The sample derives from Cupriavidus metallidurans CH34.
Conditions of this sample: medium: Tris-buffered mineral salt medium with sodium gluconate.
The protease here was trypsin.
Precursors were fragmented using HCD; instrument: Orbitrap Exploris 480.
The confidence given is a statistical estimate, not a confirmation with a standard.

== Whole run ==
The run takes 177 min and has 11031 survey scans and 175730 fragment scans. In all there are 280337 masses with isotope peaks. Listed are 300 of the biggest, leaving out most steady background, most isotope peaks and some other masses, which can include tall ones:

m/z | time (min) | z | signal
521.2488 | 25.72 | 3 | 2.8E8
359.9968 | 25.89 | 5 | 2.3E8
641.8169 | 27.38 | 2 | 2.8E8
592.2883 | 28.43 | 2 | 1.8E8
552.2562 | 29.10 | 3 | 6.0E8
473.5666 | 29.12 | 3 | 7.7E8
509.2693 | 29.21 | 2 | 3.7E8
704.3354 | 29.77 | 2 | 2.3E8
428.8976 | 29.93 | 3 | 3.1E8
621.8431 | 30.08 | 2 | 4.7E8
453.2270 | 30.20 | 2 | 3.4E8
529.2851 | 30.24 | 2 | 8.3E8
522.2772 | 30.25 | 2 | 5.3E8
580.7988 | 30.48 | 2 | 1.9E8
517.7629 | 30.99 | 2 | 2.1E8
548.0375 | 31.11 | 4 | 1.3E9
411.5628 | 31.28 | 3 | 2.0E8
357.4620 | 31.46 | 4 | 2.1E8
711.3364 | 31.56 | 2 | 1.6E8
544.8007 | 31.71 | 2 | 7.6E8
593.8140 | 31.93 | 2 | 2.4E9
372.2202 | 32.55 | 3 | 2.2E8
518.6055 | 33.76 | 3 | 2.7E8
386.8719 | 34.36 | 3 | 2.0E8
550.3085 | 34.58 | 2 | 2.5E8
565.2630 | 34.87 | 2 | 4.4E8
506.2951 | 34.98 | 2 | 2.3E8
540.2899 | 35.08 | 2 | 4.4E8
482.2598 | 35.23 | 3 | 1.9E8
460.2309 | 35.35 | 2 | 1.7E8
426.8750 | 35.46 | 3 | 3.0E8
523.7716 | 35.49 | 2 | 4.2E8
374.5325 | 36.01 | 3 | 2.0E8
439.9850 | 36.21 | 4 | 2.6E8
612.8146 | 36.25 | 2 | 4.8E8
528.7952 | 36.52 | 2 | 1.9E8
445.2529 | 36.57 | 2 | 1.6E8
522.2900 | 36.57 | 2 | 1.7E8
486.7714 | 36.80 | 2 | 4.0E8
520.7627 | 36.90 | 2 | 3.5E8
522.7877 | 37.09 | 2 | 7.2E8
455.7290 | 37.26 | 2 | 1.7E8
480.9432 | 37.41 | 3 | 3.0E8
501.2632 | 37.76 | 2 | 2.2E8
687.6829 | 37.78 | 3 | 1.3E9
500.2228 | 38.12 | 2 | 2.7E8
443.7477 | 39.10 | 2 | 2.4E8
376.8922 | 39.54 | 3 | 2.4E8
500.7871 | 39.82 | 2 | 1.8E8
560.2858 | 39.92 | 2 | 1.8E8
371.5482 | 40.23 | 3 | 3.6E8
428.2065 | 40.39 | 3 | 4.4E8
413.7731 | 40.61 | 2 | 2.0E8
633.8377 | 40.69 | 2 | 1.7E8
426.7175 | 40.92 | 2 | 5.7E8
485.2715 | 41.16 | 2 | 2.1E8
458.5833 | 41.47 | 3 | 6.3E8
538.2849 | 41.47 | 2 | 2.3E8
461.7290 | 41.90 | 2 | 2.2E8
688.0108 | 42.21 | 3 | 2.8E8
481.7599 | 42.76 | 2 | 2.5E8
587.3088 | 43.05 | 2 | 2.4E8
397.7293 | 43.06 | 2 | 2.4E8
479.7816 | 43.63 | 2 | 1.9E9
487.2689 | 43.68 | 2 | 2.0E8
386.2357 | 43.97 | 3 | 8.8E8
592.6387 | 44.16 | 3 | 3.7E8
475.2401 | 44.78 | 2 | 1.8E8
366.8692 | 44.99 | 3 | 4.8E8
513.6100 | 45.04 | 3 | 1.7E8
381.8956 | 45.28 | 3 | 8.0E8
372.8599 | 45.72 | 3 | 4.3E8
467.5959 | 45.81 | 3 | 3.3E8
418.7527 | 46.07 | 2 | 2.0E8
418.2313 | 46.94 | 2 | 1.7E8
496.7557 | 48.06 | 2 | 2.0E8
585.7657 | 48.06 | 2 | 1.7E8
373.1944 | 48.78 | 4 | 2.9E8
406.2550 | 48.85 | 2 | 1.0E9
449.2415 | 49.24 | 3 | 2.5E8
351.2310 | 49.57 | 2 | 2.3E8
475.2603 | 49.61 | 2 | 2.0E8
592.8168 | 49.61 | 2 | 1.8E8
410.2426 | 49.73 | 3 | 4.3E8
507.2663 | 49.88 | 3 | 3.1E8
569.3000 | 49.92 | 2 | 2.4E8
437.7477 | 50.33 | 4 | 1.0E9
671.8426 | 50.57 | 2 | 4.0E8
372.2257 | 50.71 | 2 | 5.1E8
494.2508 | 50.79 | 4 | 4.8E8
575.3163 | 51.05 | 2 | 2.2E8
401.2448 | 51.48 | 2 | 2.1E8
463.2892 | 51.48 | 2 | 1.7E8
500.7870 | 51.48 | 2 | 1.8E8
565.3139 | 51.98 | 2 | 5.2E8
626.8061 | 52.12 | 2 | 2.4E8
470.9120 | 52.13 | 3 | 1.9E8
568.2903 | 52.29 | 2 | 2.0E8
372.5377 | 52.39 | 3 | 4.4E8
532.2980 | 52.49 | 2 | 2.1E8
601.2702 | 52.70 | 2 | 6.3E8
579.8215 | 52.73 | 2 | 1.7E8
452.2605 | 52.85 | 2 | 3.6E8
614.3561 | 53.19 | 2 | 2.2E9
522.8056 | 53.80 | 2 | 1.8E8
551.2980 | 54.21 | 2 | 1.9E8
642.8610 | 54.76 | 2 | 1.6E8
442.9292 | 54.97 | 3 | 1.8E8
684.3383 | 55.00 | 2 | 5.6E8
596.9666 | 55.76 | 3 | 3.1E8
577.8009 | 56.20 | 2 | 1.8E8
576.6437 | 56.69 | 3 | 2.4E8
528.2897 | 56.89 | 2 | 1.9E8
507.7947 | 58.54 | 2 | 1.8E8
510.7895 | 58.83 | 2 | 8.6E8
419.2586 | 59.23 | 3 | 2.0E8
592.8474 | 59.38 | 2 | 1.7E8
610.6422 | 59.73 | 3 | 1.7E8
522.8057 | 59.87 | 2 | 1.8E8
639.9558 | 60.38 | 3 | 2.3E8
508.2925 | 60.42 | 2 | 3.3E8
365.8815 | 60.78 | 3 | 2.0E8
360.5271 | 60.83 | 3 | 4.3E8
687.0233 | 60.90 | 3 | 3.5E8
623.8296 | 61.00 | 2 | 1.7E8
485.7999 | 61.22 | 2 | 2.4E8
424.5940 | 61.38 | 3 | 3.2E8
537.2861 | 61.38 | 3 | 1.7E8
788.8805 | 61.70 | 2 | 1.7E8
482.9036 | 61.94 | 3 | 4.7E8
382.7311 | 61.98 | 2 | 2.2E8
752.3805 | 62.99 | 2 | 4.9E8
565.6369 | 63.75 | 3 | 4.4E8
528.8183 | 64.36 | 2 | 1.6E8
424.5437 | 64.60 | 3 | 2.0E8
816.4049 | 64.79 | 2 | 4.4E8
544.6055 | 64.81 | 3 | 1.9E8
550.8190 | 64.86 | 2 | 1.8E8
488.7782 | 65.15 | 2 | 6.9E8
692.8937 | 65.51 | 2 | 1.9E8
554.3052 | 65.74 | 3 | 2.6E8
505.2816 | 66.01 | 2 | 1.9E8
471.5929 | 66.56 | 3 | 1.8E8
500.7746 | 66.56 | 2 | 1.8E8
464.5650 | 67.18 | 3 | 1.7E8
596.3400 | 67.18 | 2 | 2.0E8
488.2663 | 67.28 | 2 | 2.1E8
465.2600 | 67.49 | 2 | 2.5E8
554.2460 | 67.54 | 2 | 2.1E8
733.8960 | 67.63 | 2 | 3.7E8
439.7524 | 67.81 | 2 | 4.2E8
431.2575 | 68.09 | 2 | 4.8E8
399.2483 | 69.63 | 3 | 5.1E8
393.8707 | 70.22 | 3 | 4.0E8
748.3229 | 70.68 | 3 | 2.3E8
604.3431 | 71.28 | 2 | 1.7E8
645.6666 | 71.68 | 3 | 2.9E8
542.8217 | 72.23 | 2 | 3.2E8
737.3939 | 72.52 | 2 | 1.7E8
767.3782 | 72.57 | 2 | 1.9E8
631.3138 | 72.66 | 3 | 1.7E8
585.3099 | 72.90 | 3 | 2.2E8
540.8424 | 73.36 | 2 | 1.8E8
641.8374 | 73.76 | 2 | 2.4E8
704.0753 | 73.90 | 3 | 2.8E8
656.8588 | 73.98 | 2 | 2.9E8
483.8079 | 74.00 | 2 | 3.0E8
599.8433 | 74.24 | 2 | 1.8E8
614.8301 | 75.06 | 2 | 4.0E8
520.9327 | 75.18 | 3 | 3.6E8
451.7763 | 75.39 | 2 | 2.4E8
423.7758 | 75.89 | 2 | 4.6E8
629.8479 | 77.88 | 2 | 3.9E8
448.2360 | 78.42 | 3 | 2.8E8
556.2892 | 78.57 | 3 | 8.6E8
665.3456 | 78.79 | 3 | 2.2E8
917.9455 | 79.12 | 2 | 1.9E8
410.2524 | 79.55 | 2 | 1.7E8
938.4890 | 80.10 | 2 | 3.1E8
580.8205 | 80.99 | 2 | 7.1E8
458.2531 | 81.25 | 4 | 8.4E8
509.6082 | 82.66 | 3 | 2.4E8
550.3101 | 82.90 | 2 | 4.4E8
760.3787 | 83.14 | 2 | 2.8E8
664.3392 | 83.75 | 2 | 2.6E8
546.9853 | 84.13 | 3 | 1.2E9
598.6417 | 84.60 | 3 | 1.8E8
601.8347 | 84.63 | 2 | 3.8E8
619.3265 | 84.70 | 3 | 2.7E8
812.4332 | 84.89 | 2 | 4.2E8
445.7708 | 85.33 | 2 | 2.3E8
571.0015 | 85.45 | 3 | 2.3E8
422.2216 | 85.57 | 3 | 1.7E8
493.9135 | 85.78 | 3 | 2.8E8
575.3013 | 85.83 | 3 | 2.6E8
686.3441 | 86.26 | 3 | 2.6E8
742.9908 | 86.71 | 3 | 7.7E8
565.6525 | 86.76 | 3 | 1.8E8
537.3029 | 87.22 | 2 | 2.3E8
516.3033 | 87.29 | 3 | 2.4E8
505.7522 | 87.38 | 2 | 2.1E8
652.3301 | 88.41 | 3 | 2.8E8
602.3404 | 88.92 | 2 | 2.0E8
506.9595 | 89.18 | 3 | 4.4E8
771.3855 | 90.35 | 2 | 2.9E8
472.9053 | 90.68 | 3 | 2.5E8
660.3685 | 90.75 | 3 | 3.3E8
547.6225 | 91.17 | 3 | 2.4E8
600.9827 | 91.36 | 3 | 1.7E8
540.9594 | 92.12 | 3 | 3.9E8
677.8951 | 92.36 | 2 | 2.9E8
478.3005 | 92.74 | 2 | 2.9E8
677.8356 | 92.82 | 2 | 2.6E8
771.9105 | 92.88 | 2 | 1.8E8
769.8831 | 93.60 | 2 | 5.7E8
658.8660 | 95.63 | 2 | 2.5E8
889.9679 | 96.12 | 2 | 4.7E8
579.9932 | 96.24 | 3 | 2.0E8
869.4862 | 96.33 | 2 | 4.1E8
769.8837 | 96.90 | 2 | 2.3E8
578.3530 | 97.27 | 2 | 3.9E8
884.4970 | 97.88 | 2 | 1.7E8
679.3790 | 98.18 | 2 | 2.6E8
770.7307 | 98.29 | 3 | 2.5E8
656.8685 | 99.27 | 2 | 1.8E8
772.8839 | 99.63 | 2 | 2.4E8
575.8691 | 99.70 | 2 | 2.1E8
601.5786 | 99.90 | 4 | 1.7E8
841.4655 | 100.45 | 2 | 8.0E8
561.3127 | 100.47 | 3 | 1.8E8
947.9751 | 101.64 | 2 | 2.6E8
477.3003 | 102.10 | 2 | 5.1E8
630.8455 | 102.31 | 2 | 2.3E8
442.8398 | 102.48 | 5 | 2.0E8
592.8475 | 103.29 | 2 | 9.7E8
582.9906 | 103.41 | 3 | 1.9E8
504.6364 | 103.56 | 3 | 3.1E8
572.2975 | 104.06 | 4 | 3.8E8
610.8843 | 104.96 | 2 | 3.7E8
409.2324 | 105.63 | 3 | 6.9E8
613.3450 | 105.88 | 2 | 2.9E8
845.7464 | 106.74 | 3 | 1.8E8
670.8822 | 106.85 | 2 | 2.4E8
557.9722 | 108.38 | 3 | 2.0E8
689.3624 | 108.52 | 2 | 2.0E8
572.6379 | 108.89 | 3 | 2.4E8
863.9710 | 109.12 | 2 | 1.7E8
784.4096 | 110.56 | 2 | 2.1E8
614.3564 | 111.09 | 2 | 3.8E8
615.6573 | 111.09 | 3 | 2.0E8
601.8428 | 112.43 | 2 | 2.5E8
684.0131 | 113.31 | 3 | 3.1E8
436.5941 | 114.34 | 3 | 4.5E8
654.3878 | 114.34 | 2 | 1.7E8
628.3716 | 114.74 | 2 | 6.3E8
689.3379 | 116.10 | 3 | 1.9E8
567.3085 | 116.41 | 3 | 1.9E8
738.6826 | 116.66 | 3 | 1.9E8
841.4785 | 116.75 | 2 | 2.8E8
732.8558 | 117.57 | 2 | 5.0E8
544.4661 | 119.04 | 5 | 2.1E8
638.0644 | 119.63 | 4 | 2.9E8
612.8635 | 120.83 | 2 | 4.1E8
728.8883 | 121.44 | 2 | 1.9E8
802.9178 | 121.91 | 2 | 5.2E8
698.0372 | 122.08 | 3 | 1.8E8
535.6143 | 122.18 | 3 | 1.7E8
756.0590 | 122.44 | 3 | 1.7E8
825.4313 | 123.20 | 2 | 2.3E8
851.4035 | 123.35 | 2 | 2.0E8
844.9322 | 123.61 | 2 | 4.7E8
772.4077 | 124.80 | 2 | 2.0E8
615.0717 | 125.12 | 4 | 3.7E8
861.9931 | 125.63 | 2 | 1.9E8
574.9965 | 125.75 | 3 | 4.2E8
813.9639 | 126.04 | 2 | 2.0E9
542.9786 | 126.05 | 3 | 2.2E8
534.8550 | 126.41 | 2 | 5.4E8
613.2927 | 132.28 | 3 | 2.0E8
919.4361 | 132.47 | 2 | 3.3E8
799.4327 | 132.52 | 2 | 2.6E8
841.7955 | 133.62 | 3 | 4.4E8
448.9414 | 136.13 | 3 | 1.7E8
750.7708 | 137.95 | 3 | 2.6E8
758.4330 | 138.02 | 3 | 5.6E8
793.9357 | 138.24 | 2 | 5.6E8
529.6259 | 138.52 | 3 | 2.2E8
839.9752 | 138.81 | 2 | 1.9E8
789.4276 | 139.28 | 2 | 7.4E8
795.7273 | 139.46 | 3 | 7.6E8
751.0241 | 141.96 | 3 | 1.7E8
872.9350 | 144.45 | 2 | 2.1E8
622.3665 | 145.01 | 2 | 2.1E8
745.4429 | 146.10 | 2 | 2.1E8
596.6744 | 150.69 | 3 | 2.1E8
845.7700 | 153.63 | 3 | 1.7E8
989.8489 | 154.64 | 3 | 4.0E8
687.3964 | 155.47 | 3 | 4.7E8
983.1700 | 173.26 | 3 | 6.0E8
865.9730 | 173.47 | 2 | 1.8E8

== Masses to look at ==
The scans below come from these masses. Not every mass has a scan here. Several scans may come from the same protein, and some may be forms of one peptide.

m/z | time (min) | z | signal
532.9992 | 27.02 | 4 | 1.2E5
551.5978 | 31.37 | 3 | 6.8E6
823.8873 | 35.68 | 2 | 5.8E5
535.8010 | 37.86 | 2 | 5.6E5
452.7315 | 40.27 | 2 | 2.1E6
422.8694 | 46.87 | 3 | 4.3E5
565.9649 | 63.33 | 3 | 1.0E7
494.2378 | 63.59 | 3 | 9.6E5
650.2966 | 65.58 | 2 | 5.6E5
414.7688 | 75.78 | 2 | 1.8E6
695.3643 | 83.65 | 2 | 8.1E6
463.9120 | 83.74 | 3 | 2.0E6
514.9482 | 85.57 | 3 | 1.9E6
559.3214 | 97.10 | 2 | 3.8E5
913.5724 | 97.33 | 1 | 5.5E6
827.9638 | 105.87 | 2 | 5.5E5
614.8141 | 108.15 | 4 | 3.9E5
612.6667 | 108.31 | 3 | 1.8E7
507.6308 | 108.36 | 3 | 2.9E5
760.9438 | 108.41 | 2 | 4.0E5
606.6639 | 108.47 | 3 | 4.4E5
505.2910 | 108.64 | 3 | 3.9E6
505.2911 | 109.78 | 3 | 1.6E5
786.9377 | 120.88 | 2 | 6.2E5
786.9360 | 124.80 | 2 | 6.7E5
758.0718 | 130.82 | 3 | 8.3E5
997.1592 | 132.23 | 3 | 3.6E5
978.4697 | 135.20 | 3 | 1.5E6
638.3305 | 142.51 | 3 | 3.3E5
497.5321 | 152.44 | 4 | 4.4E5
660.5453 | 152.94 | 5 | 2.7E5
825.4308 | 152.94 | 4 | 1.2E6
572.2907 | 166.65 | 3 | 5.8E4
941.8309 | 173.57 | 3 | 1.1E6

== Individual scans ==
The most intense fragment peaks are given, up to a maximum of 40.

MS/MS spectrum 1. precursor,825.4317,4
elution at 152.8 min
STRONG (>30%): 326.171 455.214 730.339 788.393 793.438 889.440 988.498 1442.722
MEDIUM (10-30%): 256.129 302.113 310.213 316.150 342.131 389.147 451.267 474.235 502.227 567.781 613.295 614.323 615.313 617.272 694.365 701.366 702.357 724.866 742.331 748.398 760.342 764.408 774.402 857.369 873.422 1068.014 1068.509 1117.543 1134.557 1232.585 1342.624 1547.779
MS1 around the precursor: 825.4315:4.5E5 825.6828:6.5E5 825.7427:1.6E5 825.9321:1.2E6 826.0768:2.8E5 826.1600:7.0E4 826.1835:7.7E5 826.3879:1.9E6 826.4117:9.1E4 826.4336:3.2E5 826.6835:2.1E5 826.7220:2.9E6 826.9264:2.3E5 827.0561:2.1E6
ID: VPHLAFQPDELSNVPVLPIDEVTSSYYLR [90%]
Explained peaks:
- 310.21: internal PVL
- 326.17: internal PID
- 342.13: internal PDE
- 451.27: y(3)
- 455.21: internal PDEL
- 567.78: b(10)++
- 614.32: y(4)
- 615.31: b(11)-H2O++
- 694.37: internal PHLAFQ
- 701.37: y(5)
- 724.87: b(13)++
- 774.40: b(14)++
- 788.39: y(6)
- 793.44: b(7)
- 889.44: y(7)
- 988.50: y(8)
- 1117.54: y(9)
- 1134.56: b(10)
- 1232.59: y(10)
- 1442.72: y(12)
- 1547.78: b(14)

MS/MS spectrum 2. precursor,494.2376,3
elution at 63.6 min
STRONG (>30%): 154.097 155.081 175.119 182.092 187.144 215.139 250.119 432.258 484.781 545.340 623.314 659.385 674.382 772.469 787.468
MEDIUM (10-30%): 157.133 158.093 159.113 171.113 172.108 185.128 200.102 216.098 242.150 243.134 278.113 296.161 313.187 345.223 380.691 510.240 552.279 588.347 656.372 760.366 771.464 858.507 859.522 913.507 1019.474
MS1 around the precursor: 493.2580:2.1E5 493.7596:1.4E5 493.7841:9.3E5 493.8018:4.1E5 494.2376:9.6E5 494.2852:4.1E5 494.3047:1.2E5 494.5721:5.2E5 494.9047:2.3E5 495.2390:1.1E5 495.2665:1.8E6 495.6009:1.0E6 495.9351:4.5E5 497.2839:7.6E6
ID: NYALGAMHAVYDR [99%]
Explained peaks:
- 158.09: y(1)-NH3
- 175.12: y(1)
- 250.12: a(2)
- 278.11: b(2)
- 380.69: y(6)++
- 510.24: y(9)++
- 552.28: y(4)
- 623.31: y(5)
- 760.37: y(6)
- 1019.47: y(9)

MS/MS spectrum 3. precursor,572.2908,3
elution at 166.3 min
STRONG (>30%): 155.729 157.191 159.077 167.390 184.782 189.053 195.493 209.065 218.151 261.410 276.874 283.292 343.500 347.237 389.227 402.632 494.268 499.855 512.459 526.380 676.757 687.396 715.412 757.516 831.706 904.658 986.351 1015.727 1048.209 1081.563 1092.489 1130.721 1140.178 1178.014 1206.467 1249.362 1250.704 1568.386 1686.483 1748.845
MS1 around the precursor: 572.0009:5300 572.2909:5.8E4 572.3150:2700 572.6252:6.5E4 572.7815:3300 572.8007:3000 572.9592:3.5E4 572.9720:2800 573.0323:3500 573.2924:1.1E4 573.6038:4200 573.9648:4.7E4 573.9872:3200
ID: not identified

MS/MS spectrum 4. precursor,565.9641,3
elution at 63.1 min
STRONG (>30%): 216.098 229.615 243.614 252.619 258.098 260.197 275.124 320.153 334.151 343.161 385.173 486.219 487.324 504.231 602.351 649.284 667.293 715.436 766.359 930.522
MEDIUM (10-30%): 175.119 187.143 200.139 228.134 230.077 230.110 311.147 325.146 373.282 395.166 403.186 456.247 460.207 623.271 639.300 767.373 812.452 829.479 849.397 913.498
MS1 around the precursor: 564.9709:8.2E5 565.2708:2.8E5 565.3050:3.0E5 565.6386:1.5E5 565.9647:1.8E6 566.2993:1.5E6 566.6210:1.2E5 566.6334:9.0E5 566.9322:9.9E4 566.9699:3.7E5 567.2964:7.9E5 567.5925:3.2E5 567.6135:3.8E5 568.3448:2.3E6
ID: none found

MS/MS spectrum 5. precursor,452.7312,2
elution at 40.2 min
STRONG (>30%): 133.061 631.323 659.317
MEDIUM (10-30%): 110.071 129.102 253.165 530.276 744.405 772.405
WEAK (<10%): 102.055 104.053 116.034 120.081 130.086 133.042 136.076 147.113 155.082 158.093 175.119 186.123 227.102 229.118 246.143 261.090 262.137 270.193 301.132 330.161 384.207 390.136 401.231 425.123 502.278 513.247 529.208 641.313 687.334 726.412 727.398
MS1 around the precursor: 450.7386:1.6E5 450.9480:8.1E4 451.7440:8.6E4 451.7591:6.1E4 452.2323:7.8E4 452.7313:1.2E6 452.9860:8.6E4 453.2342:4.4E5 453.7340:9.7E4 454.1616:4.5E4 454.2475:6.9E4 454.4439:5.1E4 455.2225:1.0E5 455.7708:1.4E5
ID: LRMEELN [98%]
Explained peaks:
- 102.06: immonium E
- 104.05: immonium M
- 116.03: y(1)-NH3
- 133.06: y(1)
- 229.12: y(2)-NH3
- 246.14: y(2)
- 253.17: b(2)-NH3
- 261.09: internal ME
- 270.19: b(2)
- 330.16: b(5)++
- 384.21: b(3)-NH3
- 401.23: b(3)
- 502.28: a(4)
- 513.25: b(4)-NH3
- 530.28: b(4)
- 631.32: a(5)
- 641.31: b(5)-H2O
- 659.32: b(5)
- 744.41: a(6)
- 772.41: b(6)

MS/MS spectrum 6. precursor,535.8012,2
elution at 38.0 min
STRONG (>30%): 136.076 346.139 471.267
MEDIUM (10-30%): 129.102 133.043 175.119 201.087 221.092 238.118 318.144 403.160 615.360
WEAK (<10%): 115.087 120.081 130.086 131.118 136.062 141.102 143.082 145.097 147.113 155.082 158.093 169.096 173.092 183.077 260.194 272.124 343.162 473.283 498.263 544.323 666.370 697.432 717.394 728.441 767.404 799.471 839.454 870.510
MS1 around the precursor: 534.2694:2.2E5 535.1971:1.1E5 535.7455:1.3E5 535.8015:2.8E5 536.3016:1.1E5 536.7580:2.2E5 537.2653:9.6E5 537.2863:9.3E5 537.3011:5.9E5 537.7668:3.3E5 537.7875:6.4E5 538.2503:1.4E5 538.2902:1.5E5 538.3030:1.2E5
ID: AEAALAAAQVR [99%]
Explained peaks:
- 158.09: y(1)-NH3
- 173.09: a(2)
- 175.12: y(1)
- 183.08: b(2)-H2O
- 201.09: b(2)
- 272.12: b(3)
- 343.16: b(4)
- 473.28: y(4)
- 544.32: y(5)
- 615.36: y(6)
- 728.44: y(7)
- 799.47: y(8)
- 870.51: y(9)

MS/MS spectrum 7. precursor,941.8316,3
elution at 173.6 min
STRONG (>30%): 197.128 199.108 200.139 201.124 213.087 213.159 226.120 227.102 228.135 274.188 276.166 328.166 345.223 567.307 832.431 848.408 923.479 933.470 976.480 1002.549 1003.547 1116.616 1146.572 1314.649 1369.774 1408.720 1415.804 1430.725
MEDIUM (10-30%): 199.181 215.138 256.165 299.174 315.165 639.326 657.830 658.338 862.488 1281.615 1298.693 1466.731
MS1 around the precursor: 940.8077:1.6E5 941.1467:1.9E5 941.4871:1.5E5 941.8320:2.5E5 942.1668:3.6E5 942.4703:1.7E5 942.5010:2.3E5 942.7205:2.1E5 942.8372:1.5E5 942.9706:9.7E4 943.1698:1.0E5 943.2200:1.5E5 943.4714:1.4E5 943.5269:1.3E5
ID: SNTPALLSELAAILDPAGLQTGDAIDTR [60%]
Explained peaks:
- 256.17: internal LAA
- 276.17: y(2)
- 657.83: y(13)++
- 848.41: y(8)
- 976.48: y(9)
- 1146.57: y(11)
- 1314.65: y(13)

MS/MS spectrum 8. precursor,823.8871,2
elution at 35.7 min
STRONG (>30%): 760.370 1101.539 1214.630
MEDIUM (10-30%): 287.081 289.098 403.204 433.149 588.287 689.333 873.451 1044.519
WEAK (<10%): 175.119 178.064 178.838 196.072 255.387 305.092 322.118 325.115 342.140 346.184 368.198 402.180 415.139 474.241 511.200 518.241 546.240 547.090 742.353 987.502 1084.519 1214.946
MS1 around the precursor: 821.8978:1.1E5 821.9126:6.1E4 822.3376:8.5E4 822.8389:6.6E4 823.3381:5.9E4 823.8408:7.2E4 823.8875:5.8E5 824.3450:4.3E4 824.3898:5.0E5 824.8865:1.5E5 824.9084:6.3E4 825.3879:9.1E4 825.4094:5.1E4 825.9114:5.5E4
ID: GSC(+57.02)QIGGNIATNAGGNR [99%]
Explained peaks:
- 175.12: y(1)
- 287.08: b(3)-H2O
- 289.10: internal C(+57.02)Q
- 305.09: b(3)
- 346.18: y(3)
- 402.18: internal C(+57.02)QI
- 403.20: y(4)
- 415.14: b(4)-H2O
- 433.15: b(4)
- 474.24: y(5)
- 518.24: a(5)
- 546.24: b(5)
- 588.29: y(6)
- 689.33: y(7)
- 742.35: y(8)-H2O
- 760.37: y(8)
- 873.45: y(9)
- 987.50: y(10)
- 1044.52: y(11)
- 1084.52: y(12)-NH3
- 1101.54: y(12)
- 1214.63: y(13)

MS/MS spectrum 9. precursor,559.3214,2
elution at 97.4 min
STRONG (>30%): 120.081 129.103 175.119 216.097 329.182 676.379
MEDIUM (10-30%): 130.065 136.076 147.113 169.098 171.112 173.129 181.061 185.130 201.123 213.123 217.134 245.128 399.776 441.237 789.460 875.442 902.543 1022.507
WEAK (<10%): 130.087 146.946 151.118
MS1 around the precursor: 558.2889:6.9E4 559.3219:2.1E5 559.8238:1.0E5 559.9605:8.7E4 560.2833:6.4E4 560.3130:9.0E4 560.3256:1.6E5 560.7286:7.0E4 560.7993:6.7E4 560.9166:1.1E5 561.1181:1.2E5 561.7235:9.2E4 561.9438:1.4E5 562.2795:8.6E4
ID: SQLLPSGFLR [85%]
Explained peaks:
- 120.08: immonium F
- 175.12: y(1)
- 216.10: b(2)
- 329.18: b(3)
- 676.38: y(6)
- 789.46: y(7)
- 902.54: y(8)

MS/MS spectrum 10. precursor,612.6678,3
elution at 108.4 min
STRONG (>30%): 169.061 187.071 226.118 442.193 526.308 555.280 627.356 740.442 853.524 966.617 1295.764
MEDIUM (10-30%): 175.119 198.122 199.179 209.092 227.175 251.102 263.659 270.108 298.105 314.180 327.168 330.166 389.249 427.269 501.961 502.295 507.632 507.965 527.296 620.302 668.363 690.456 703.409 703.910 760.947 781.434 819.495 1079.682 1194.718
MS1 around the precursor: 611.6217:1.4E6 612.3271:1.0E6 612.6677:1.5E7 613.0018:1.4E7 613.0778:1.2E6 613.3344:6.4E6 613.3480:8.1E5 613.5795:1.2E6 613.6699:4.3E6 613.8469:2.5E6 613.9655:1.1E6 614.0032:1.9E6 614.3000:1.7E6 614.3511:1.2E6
ID: EGEPQTDIIILTHLTR [99%]
Explained peaks:
- 169.06: b(2)-H2O
- 175.12: y(1)
- 187.07: b(2)
- 198.12: internal PQ-CO
- 199.18: internal II-CO
- 226.12: internal PQ
- 227.18: internal II
- 263.66: y(4)++
- 298.11: b(3)-H2O
- 314.18: y(5)++
- 327.17: internal PQT
- 330.17: internal TDI
- 389.25: y(3)
- 427.27: y(7)++
- 442.19: internal PQTD
- 507.63: y(13)+++
- 507.97: y(13)+++ 13C
- 526.31: y(4)
- 555.28: internal PQTDI
- 627.36: y(5)
- 668.36: internal PQTDII
- 703.41: y(12)-H2O++
- 703.91: y(12)-NH3++
- 740.44: y(6)
- 760.95: y(13)++
- 853.52: y(7)
- 966.62: y(8)
- 1079.68: y(9)
- 1194.72: y(10)
- 1295.76: y(11)

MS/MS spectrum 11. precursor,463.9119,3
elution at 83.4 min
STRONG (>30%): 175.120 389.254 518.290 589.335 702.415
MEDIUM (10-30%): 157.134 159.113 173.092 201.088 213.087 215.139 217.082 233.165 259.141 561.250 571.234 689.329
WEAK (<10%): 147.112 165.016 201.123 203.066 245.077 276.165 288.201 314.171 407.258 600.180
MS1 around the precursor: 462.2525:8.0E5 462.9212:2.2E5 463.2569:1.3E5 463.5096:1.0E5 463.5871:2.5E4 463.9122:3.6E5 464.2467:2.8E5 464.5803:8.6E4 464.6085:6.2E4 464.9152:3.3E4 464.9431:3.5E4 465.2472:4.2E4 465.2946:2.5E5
ID: VSDETGVLAEITR [99%]
Explained peaks:
- 159.11: a(2)
- 173.09: internal AE-CO
- 175.12: y(1)
- 201.09: internal AE
- 203.07: internal SD
- 215.14: internal IT
- 217.08: internal DE-CO
- 245.08: internal DE
- 259.14: y(2)-NH3
- 276.17: y(2)
- 314.17: internal LAE
- 389.25: y(3)
- 518.29: y(4)
- 571.23: b(6)-H2O
- 589.34: y(5)
- 702.42: y(6)

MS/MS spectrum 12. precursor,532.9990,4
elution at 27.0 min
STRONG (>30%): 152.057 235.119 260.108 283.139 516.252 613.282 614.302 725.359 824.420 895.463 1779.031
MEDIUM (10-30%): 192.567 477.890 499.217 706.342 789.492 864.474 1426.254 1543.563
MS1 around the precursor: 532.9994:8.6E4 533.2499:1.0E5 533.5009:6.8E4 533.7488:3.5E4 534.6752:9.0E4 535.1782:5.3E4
ID: not identified

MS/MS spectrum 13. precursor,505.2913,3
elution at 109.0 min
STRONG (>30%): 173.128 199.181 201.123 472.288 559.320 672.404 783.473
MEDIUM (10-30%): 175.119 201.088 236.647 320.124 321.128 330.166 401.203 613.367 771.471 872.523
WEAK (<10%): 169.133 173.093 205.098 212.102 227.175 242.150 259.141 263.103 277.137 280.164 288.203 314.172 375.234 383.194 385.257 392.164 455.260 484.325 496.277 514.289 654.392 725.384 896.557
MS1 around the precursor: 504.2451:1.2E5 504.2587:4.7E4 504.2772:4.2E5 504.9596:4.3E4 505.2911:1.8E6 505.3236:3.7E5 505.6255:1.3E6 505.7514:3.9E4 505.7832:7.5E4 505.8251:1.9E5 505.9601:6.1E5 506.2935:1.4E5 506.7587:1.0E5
ID: SIEALQTVLSPVTR [99%]
Explained peaks:
- 173.09: internal EA-CO
- 173.13: a(2)
- 175.12: y(1)
- 201.09: internal EA
- 201.12: b(2)
- 236.65: y(4)++
- 242.15: internal LQ
- 259.14: y(2)-NH3
- 280.16: y(5)++
- 314.17: internal IEA
- 330.17: b(3)
- 375.23: y(3)
- 383.19: b(4)-H2O
- 401.20: b(4)
- 455.26: y(4)-NH3
- 472.29: y(4)
- 496.28: b(5)-H2O
- 514.29: b(5)
- 559.32: y(5)
- 654.39: y(6)-H2O
- 672.40: y(6)
- 725.38: b(7)-H2O
- 771.47: y(7)
- 872.52: y(8)
Probable co-eluting peptide: LLGLEVPIR [z=2] - b(2) 227.18, y(2) 288.20, y(3) 385.26, y(4) 484.33, y(5) 613.37, y(7) 783.47, y(8) 896.56

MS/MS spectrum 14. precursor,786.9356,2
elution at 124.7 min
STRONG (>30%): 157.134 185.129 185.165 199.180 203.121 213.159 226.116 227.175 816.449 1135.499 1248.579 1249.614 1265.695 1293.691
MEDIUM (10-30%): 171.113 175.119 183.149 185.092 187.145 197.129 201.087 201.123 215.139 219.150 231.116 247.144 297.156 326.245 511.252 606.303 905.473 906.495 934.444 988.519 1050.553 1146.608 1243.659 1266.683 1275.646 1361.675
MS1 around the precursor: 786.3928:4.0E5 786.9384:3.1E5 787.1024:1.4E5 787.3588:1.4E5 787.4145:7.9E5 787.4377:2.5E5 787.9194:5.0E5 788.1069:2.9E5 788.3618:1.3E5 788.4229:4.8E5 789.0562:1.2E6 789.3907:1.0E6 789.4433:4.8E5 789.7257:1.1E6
ID: ILAEAGISIDAMLQK [90%]
Explained peaks:
- 199.18: a(2)
- 227.18: b(2)
- 905.47: y(8)
- 1146.61: y(11)
- 1275.65: y(12)

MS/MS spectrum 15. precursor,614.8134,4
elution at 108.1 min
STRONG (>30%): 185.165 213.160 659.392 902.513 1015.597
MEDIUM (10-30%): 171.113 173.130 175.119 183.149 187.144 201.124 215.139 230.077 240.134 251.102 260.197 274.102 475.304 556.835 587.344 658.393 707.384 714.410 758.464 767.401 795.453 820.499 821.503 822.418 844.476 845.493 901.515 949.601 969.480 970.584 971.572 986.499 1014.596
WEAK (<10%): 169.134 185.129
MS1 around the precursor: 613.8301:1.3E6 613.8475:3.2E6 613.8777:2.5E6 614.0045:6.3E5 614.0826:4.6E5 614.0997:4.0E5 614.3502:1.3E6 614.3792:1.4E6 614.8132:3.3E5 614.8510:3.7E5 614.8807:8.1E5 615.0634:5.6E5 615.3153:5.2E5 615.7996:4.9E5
ID: LTDGVPASSFHDYTGLPLHMIGK [40%]
Explained peaks:
- 187.14: a(2)
- 215.14: b(2)
- 795.45: y(7)

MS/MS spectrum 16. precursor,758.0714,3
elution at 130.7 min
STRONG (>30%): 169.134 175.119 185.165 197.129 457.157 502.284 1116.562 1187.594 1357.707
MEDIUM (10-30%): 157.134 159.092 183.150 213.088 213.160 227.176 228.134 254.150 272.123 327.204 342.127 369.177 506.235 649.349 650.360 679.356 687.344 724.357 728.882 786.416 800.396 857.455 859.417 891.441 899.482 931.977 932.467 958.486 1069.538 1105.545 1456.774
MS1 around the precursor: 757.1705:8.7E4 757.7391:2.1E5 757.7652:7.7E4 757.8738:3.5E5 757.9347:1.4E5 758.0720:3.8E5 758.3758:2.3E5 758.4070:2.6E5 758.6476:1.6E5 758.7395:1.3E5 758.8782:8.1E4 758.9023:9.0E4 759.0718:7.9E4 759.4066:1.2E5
ID: VIPVGDSFVGLAGTTAHFPVMR selected as M+1 [99%]
Explained peaks:
- 169.13: internal PV-CO
- 175.12: y(1)
- 185.17: a(2)
- 197.13: internal PV
- 213.16: b(2)
- 254.15: internal PVG
- 272.12: internal VGD
- 369.18: internal PVGD
- 502.28: y(4)
- 649.35: y(5)
- 650.36: b(7)-H2O
- 679.36: y(13)++
- 728.88: y(14)++
- 786.42: y(6)
- 857.46: y(7)
- 931.98: y(18)++
- 958.49: y(8)
- 1116.56: y(10)
- 1187.59: y(11)
- 1357.71: y(13)
- 1456.77: y(14)

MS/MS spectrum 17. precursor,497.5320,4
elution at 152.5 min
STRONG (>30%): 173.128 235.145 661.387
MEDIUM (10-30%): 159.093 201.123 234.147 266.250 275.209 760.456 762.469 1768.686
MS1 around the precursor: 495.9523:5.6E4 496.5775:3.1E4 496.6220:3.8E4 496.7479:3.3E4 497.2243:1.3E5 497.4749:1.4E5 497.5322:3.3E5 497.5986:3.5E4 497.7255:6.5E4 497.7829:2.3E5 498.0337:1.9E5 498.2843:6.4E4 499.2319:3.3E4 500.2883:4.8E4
ID: VSGTIETVHFREGSIVKK [45%]
Explained peaks:
- 275.21: y(2)
- 760.46: y(7)

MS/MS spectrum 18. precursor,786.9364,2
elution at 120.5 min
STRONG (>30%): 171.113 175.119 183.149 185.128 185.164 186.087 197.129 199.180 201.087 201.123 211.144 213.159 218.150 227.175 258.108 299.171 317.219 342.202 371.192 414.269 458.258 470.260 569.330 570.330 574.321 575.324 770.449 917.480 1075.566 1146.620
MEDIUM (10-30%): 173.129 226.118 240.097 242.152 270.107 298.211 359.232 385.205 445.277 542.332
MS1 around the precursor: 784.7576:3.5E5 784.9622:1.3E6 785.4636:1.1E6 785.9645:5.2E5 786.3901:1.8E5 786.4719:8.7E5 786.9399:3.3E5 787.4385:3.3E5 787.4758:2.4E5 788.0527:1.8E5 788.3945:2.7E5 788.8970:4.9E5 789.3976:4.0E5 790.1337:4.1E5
ID: ILAEAGISIDAMLQK [90%]
Explained peaks:
- 199.18: a(2)
- 227.18: b(2)
- 298.21: b(3)
- 1075.57: y(10)
- 1146.62: y(11)

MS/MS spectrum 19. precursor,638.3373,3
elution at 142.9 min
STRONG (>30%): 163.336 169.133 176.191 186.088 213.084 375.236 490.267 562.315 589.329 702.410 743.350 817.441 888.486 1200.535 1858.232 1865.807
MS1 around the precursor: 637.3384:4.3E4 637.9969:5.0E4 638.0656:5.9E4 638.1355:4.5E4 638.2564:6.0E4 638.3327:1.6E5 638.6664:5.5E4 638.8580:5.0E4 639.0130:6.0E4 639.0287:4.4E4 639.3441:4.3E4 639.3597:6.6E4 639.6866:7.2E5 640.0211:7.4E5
ID: GAGAEPTASAVIADLVDVTR [90%]
Explained peaks:
- 186.09: b(3)
- 375.24: y(3)
- 490.27: y(4)
- 589.33: y(5)
- 702.41: y(6)
- 817.44: y(7)
- 888.49: y(8)

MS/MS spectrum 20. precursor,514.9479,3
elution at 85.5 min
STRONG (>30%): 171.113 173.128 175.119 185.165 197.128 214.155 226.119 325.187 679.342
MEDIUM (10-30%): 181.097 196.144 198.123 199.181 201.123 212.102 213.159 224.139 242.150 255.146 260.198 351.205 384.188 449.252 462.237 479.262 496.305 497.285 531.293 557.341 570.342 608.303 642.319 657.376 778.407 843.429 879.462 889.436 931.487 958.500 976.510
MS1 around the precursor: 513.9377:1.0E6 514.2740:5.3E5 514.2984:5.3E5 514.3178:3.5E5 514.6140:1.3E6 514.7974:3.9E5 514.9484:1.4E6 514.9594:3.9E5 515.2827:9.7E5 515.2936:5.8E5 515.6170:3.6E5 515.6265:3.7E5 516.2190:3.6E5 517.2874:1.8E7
ID: QLPQVPTVAEQGFK selected as M+1 [90%]
Explained peaks:
- 214.16: a(2)
- 224.14: b(2)-H2O
- 242.15: b(2)
- 325.19: internal PQV
- 351.21: y(3)
- 449.25: b(4)-H2O
- 462.24: y(4)-NH3
- 479.26: y(4)
- 608.30: y(5)
- 679.34: y(6)
- 778.41: y(7)
- 879.46: y(8)
- 958.50: y(9)-H2O
- 976.51: y(9)

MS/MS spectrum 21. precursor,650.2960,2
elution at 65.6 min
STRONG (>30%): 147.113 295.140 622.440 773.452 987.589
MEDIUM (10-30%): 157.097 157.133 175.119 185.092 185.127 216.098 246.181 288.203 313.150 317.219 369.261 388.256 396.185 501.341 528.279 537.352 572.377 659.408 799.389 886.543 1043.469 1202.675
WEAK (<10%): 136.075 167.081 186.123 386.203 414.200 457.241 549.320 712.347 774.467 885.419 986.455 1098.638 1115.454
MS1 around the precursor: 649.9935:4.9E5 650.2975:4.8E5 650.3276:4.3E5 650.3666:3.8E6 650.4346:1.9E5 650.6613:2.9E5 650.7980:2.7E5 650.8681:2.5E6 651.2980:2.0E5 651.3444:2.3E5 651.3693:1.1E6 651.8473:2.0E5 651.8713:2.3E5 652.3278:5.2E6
ID: ALDDAEEAFYR [90%]
Explained peaks:
- 136.08: immonium Y
- 157.13: a(2)
- 175.12: y(1)
- 185.13: b(2)
- 885.42: y(7)
- 1115.45: y(9)

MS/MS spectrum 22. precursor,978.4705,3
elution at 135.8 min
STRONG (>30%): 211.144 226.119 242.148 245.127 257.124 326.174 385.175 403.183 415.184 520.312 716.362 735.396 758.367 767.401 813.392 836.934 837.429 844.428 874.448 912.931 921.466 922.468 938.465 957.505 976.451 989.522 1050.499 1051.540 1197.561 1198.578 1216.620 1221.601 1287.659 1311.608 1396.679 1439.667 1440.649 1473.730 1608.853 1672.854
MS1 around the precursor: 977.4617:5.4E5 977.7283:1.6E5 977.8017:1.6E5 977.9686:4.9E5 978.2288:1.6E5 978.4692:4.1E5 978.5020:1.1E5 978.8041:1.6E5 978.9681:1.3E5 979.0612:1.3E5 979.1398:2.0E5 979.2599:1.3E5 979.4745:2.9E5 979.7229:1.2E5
ID: GVEEIDEQAGTMTVWAGTTLQAAQEAAR [90%]
Explained peaks:
- 257.12: internal QAG
- 415.18: b(4)
- 716.36: y(7)
- 837.43: y(16)++
- 844.43: y(8)
- 957.51: y(9)
- 1216.62: y(12)
- 1287.66: y(13)
- 1473.73: y(14)

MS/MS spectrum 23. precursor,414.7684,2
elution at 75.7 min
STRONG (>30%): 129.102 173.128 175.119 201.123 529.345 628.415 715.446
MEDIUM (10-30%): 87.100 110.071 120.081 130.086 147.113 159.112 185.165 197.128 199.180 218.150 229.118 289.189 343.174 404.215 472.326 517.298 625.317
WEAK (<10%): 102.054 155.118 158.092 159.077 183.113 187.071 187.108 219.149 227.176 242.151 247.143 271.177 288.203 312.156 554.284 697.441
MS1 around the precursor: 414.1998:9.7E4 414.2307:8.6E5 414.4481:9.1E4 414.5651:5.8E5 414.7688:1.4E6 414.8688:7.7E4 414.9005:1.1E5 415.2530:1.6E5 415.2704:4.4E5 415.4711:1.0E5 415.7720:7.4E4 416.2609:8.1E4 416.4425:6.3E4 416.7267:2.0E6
ID: LSVGAILR [99%]
Explained peaks:
- 158.09: y(1)-NH3
- 159.11: internal SV-CO
- 173.13: a(2)
- 175.12: y(1)
- 183.11: b(2)-H2O
- 187.11: internal SV
- 199.18: internal IL-CO
- 201.12: b(2)
- 227.18: internal IL
- 242.15: internal GAI
- 271.18: y(2)-NH3
- 288.20: y(2)
- 472.33: y(4)
- 529.35: y(5)
- 628.42: y(6)
- 697.44: y(7)-H2O
- 715.45: y(7)

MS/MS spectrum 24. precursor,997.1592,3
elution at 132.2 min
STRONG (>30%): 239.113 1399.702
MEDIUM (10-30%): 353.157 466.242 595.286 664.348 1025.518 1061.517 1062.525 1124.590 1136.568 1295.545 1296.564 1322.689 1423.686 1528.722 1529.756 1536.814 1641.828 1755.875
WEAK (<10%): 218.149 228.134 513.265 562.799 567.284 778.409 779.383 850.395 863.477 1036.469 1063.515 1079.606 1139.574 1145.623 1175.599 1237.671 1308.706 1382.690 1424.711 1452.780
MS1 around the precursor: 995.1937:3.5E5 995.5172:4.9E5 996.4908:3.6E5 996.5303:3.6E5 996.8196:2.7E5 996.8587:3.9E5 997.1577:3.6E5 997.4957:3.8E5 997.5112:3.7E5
ID: APLAAGHPFYVLVDLQGSDADADAAAFER selected as M+2 [90%]
Explained peaks:
- 513.27: b(10)++
- 562.80: b(11)++
- 664.35: y(6)
- 779.38: y(7)
- 850.40: y(8)
- 1025.52: b(10)
- 1036.47: y(10)
- 1063.52: y(20)++
- 1124.59: b(11)
- 1237.67: b(12)
- 1295.55: y(13)

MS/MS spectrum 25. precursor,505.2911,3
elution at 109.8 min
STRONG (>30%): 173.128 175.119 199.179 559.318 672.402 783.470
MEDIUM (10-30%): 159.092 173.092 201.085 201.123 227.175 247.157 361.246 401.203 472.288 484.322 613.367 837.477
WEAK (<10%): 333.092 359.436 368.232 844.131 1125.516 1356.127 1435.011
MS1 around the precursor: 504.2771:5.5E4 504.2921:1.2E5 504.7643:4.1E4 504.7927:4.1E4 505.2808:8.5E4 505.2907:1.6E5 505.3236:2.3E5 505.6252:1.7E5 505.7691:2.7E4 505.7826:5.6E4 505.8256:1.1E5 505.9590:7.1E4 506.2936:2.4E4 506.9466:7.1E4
The same precursor as scan 13. The peaks in common include scan 13's b(2), b(4), y(1), y(4), y(5) and y(6).
ID: SIEALQTVLSPVTR [90%]
Explained peaks:
- 173.09: internal EA-CO
- 173.13: a(2)
- 175.12: y(1)
- 201.09: internal EA
- 201.12: b(2)
- 401.20: b(4)
- 472.29: y(4)
- 559.32: y(5)
- 672.40: y(6)

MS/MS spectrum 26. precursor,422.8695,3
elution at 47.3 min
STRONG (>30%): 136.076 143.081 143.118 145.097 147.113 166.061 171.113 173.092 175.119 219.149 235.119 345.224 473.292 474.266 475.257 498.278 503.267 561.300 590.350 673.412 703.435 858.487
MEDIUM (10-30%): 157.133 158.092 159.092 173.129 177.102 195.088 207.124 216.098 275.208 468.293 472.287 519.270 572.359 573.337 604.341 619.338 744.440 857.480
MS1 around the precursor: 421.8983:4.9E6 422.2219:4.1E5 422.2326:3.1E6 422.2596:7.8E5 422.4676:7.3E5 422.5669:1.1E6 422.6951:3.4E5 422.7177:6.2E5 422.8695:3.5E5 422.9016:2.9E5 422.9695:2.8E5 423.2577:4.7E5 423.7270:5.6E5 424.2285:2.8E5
ID: no reliable match

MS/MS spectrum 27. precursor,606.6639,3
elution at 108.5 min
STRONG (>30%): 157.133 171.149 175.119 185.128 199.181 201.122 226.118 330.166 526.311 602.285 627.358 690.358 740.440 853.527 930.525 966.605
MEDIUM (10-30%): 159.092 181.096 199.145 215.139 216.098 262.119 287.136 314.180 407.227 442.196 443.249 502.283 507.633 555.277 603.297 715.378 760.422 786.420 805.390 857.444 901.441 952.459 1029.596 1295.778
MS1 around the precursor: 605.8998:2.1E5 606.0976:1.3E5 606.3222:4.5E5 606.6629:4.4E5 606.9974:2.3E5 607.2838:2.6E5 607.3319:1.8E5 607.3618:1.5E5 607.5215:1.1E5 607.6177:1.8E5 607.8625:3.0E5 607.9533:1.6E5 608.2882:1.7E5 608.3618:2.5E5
Relative to scan 10, the neutral mass is about 18.01 Da lighter. Shared peaks include that scan's y(4), y(5), y(5)++, y(6), y(7), y(8), y(11) and y(13)+++.
ID: (-18.01)-EGEPQTDIIILTHLTR [65%]
Explained peaks:
- 175.12: y(1)
- 314.18: y(5)++
- 330.17: internal TDI
- 442.20: internal PQTD
- 443.25: internal TDII
- 507.63: y(13)+++
- 526.31: y(4)
- 555.28: internal PQTDI
- 627.36: y(5)
- 715.38: b(13)++
- 740.44: y(6)
- 853.53: y(7)
- 966.61: y(8)
- 1295.78: y(11)

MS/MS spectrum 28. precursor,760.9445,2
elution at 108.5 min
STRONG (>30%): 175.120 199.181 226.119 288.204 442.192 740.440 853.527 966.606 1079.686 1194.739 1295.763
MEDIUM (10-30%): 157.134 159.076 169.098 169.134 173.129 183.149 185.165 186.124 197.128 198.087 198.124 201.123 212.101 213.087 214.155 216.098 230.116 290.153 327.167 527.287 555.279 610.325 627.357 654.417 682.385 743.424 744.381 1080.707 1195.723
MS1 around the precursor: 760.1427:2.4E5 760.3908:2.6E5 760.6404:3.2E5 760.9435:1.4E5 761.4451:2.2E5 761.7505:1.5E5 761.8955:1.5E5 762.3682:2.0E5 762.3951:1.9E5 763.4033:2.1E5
Compared with scan 10, this peptide measures about 315.11 Da lighter. Shared peaks include that scan's y(1), y(5), y(6), y(7), y(8), y(9), y(10) and y(11).
ID: PQTDIIILTHLTR [99%]
Explained peaks:
- 175.12: y(1)
- 198.12: a(2)
- 212.10: internal QT-H2O
- 226.12: b(2)
- 230.12: internal QT
- 327.17: b(3)
- 442.19: b(4)
- 555.28: b(5)
- 610.33: y(5)-NH3
- 627.36: y(5)
- 740.44: y(6)
- 853.53: y(7)
- 966.61: y(8)
- 1079.69: y(9)
- 1194.74: y(10)
- 1295.76: y(11)

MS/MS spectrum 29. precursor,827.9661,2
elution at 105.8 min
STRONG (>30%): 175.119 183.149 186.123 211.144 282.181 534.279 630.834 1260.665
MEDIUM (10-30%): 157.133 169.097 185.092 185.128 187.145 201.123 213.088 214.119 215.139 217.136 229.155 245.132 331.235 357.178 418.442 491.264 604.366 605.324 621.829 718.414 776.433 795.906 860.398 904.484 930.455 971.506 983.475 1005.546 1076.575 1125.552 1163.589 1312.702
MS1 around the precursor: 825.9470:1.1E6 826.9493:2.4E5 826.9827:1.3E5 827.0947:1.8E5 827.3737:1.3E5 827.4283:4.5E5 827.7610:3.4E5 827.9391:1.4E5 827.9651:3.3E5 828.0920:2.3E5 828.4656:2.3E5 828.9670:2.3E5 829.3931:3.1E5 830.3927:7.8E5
ID: LAPLPSATQTALC(+57.02)ALK [99%]
Explained peaks:
- 157.13: a(2)
- 185.13: b(2)
- 282.18: b(3)
- 331.24: y(3)
- 357.18: internal PSAT
- 491.26: y(4)
- 621.83: y(12)-H2O++
- 630.83: y(12)++
- 776.43: y(7)
- 904.48: y(8)
- 1005.55: y(9)
- 1076.58: y(10)
- 1260.67: y(12)

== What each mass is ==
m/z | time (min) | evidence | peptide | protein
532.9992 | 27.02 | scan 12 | no label | -
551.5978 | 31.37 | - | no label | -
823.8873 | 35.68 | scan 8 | GSC(+57.02)QIGGNIATNAGGNR | Oxidoreductase, FAD linked, C-terminal domain protein (Q1LMY5)
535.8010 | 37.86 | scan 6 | AEAALAAAQVR | acrA
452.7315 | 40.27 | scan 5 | LRMEELN | thrA
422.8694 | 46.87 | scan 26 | no label | -
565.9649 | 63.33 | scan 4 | no label | -
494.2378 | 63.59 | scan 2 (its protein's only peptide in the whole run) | NYALGAMHAVYDR | 20S proteasome, A and B subunits (Q1LP42) (rests on one peptide)
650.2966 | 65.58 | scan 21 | ALDDAEEAFYR | Transcriptional regulator (Q1LHX1)
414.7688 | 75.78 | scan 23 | LSVGAILR | Transcriptional regulator (Q1LHX1)
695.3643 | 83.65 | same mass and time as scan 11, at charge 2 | VSDETGVLAEITR | thrA
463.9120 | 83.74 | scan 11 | VSDETGVLAEITR | thrA
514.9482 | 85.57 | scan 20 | QLPQVPTVAEQGFK selected as M+1 | bug
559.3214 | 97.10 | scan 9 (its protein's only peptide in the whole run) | SQLLPSGFLR | oprC (rests on one peptide)
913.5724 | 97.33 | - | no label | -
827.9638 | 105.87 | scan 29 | LAPLPSATQTALC(+57.02)ALK | Oxidoreductase, FAD linked, C-terminal domain protein (Q1LMY5)
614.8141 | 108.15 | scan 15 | LTDGVPASSFHDYTGLPLHMIGK (only a guess) | hemN, if the peptide is right
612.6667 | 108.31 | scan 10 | EGEPQTDIIILTHLTR | thrA
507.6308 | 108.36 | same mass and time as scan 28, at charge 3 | PQTDIIILTHLTR | thrA
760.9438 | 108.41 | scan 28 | PQTDIIILTHLTR | thrA
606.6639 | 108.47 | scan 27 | (-18.01)-EGEPQTDIIILTHLTR (uncertain) | thrA, if the peptide is right
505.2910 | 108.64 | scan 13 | SIEALQTVLSPVTR | thrA
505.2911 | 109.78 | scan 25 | SIEALQTVLSPVTR | thrA
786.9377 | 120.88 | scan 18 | ILAEAGISIDAMLQK | thrA
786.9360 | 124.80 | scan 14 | ILAEAGISIDAMLQK | thrA
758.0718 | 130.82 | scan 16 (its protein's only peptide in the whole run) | VIPVGDSFVGLAGTTAHFPVMR selected as M+1 | 20S proteasome, A and B subunits (Q1LP42) (rests on one peptide)
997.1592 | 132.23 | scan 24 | APLAAGHPFYVLVDLQGSDADADAAAFER selected as M+2 | Oxidoreductase, FAD linked, C-terminal domain protein (Q1LMY5)
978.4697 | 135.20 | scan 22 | GVEEIDEQAGTMTVWAGTTLQAAQEAAR | Oxidoreductase, FAD linked, C-terminal domain protein (Q1LMY5)
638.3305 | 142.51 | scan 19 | GAGAEPTASAVIADLVDVTR | thrA
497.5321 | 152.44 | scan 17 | VSGTIETVHFREGSIVKK (only a guess) | acrA, if the peptide is right
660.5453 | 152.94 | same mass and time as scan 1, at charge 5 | VPHLAFQPDELSNVPVLPIDEVTSSYYLR | thrA
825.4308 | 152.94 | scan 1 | VPHLAFQPDELSNVPVLPIDEVTSSYYLR | thrA
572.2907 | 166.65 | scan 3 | no label | -
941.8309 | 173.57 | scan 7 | SNTPALLSELAAILDPAGLQTGDAIDTR (uncertain) | Oxidoreductase, FAD linked, C-terminal domain protein (Q1LMY5), if the peptide is right

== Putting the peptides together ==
- Scans 1, 5, 10, 11, 13, 14, 18, 19, 25 and 28: 8 peptides of Homoserine dehydrogenase (thrA, Q1LLY1). These scans cover residues 300-319, 329-357, 360-387, 391-406 and 416-436 of its 436 residues. Scan 27 may belong here too.
- Scans 2 and 16: 2 peptides of 20S proteasome, A and B subunits (Rmet_1198, Q1LP42). These scans cover residues 38-59 and 142-154 of its 198 residues.
- Scans 8, 22, 24 and 29: 4 peptides of Oxidoreductase, FAD linked, C-terminal domain protein (Rmet_1608, Q1LMY5). These scans cover residues 97-124, 138-154, 214-229 and 272-300 of its 468 residues. Scan 7 may belong here too.
- Scans 21 and 23: 2 peptides of Transcriptional regulator (Rmet_3383, Q1LHX1). These scans cover residues 79-86 and 113-123 of its 155 residues.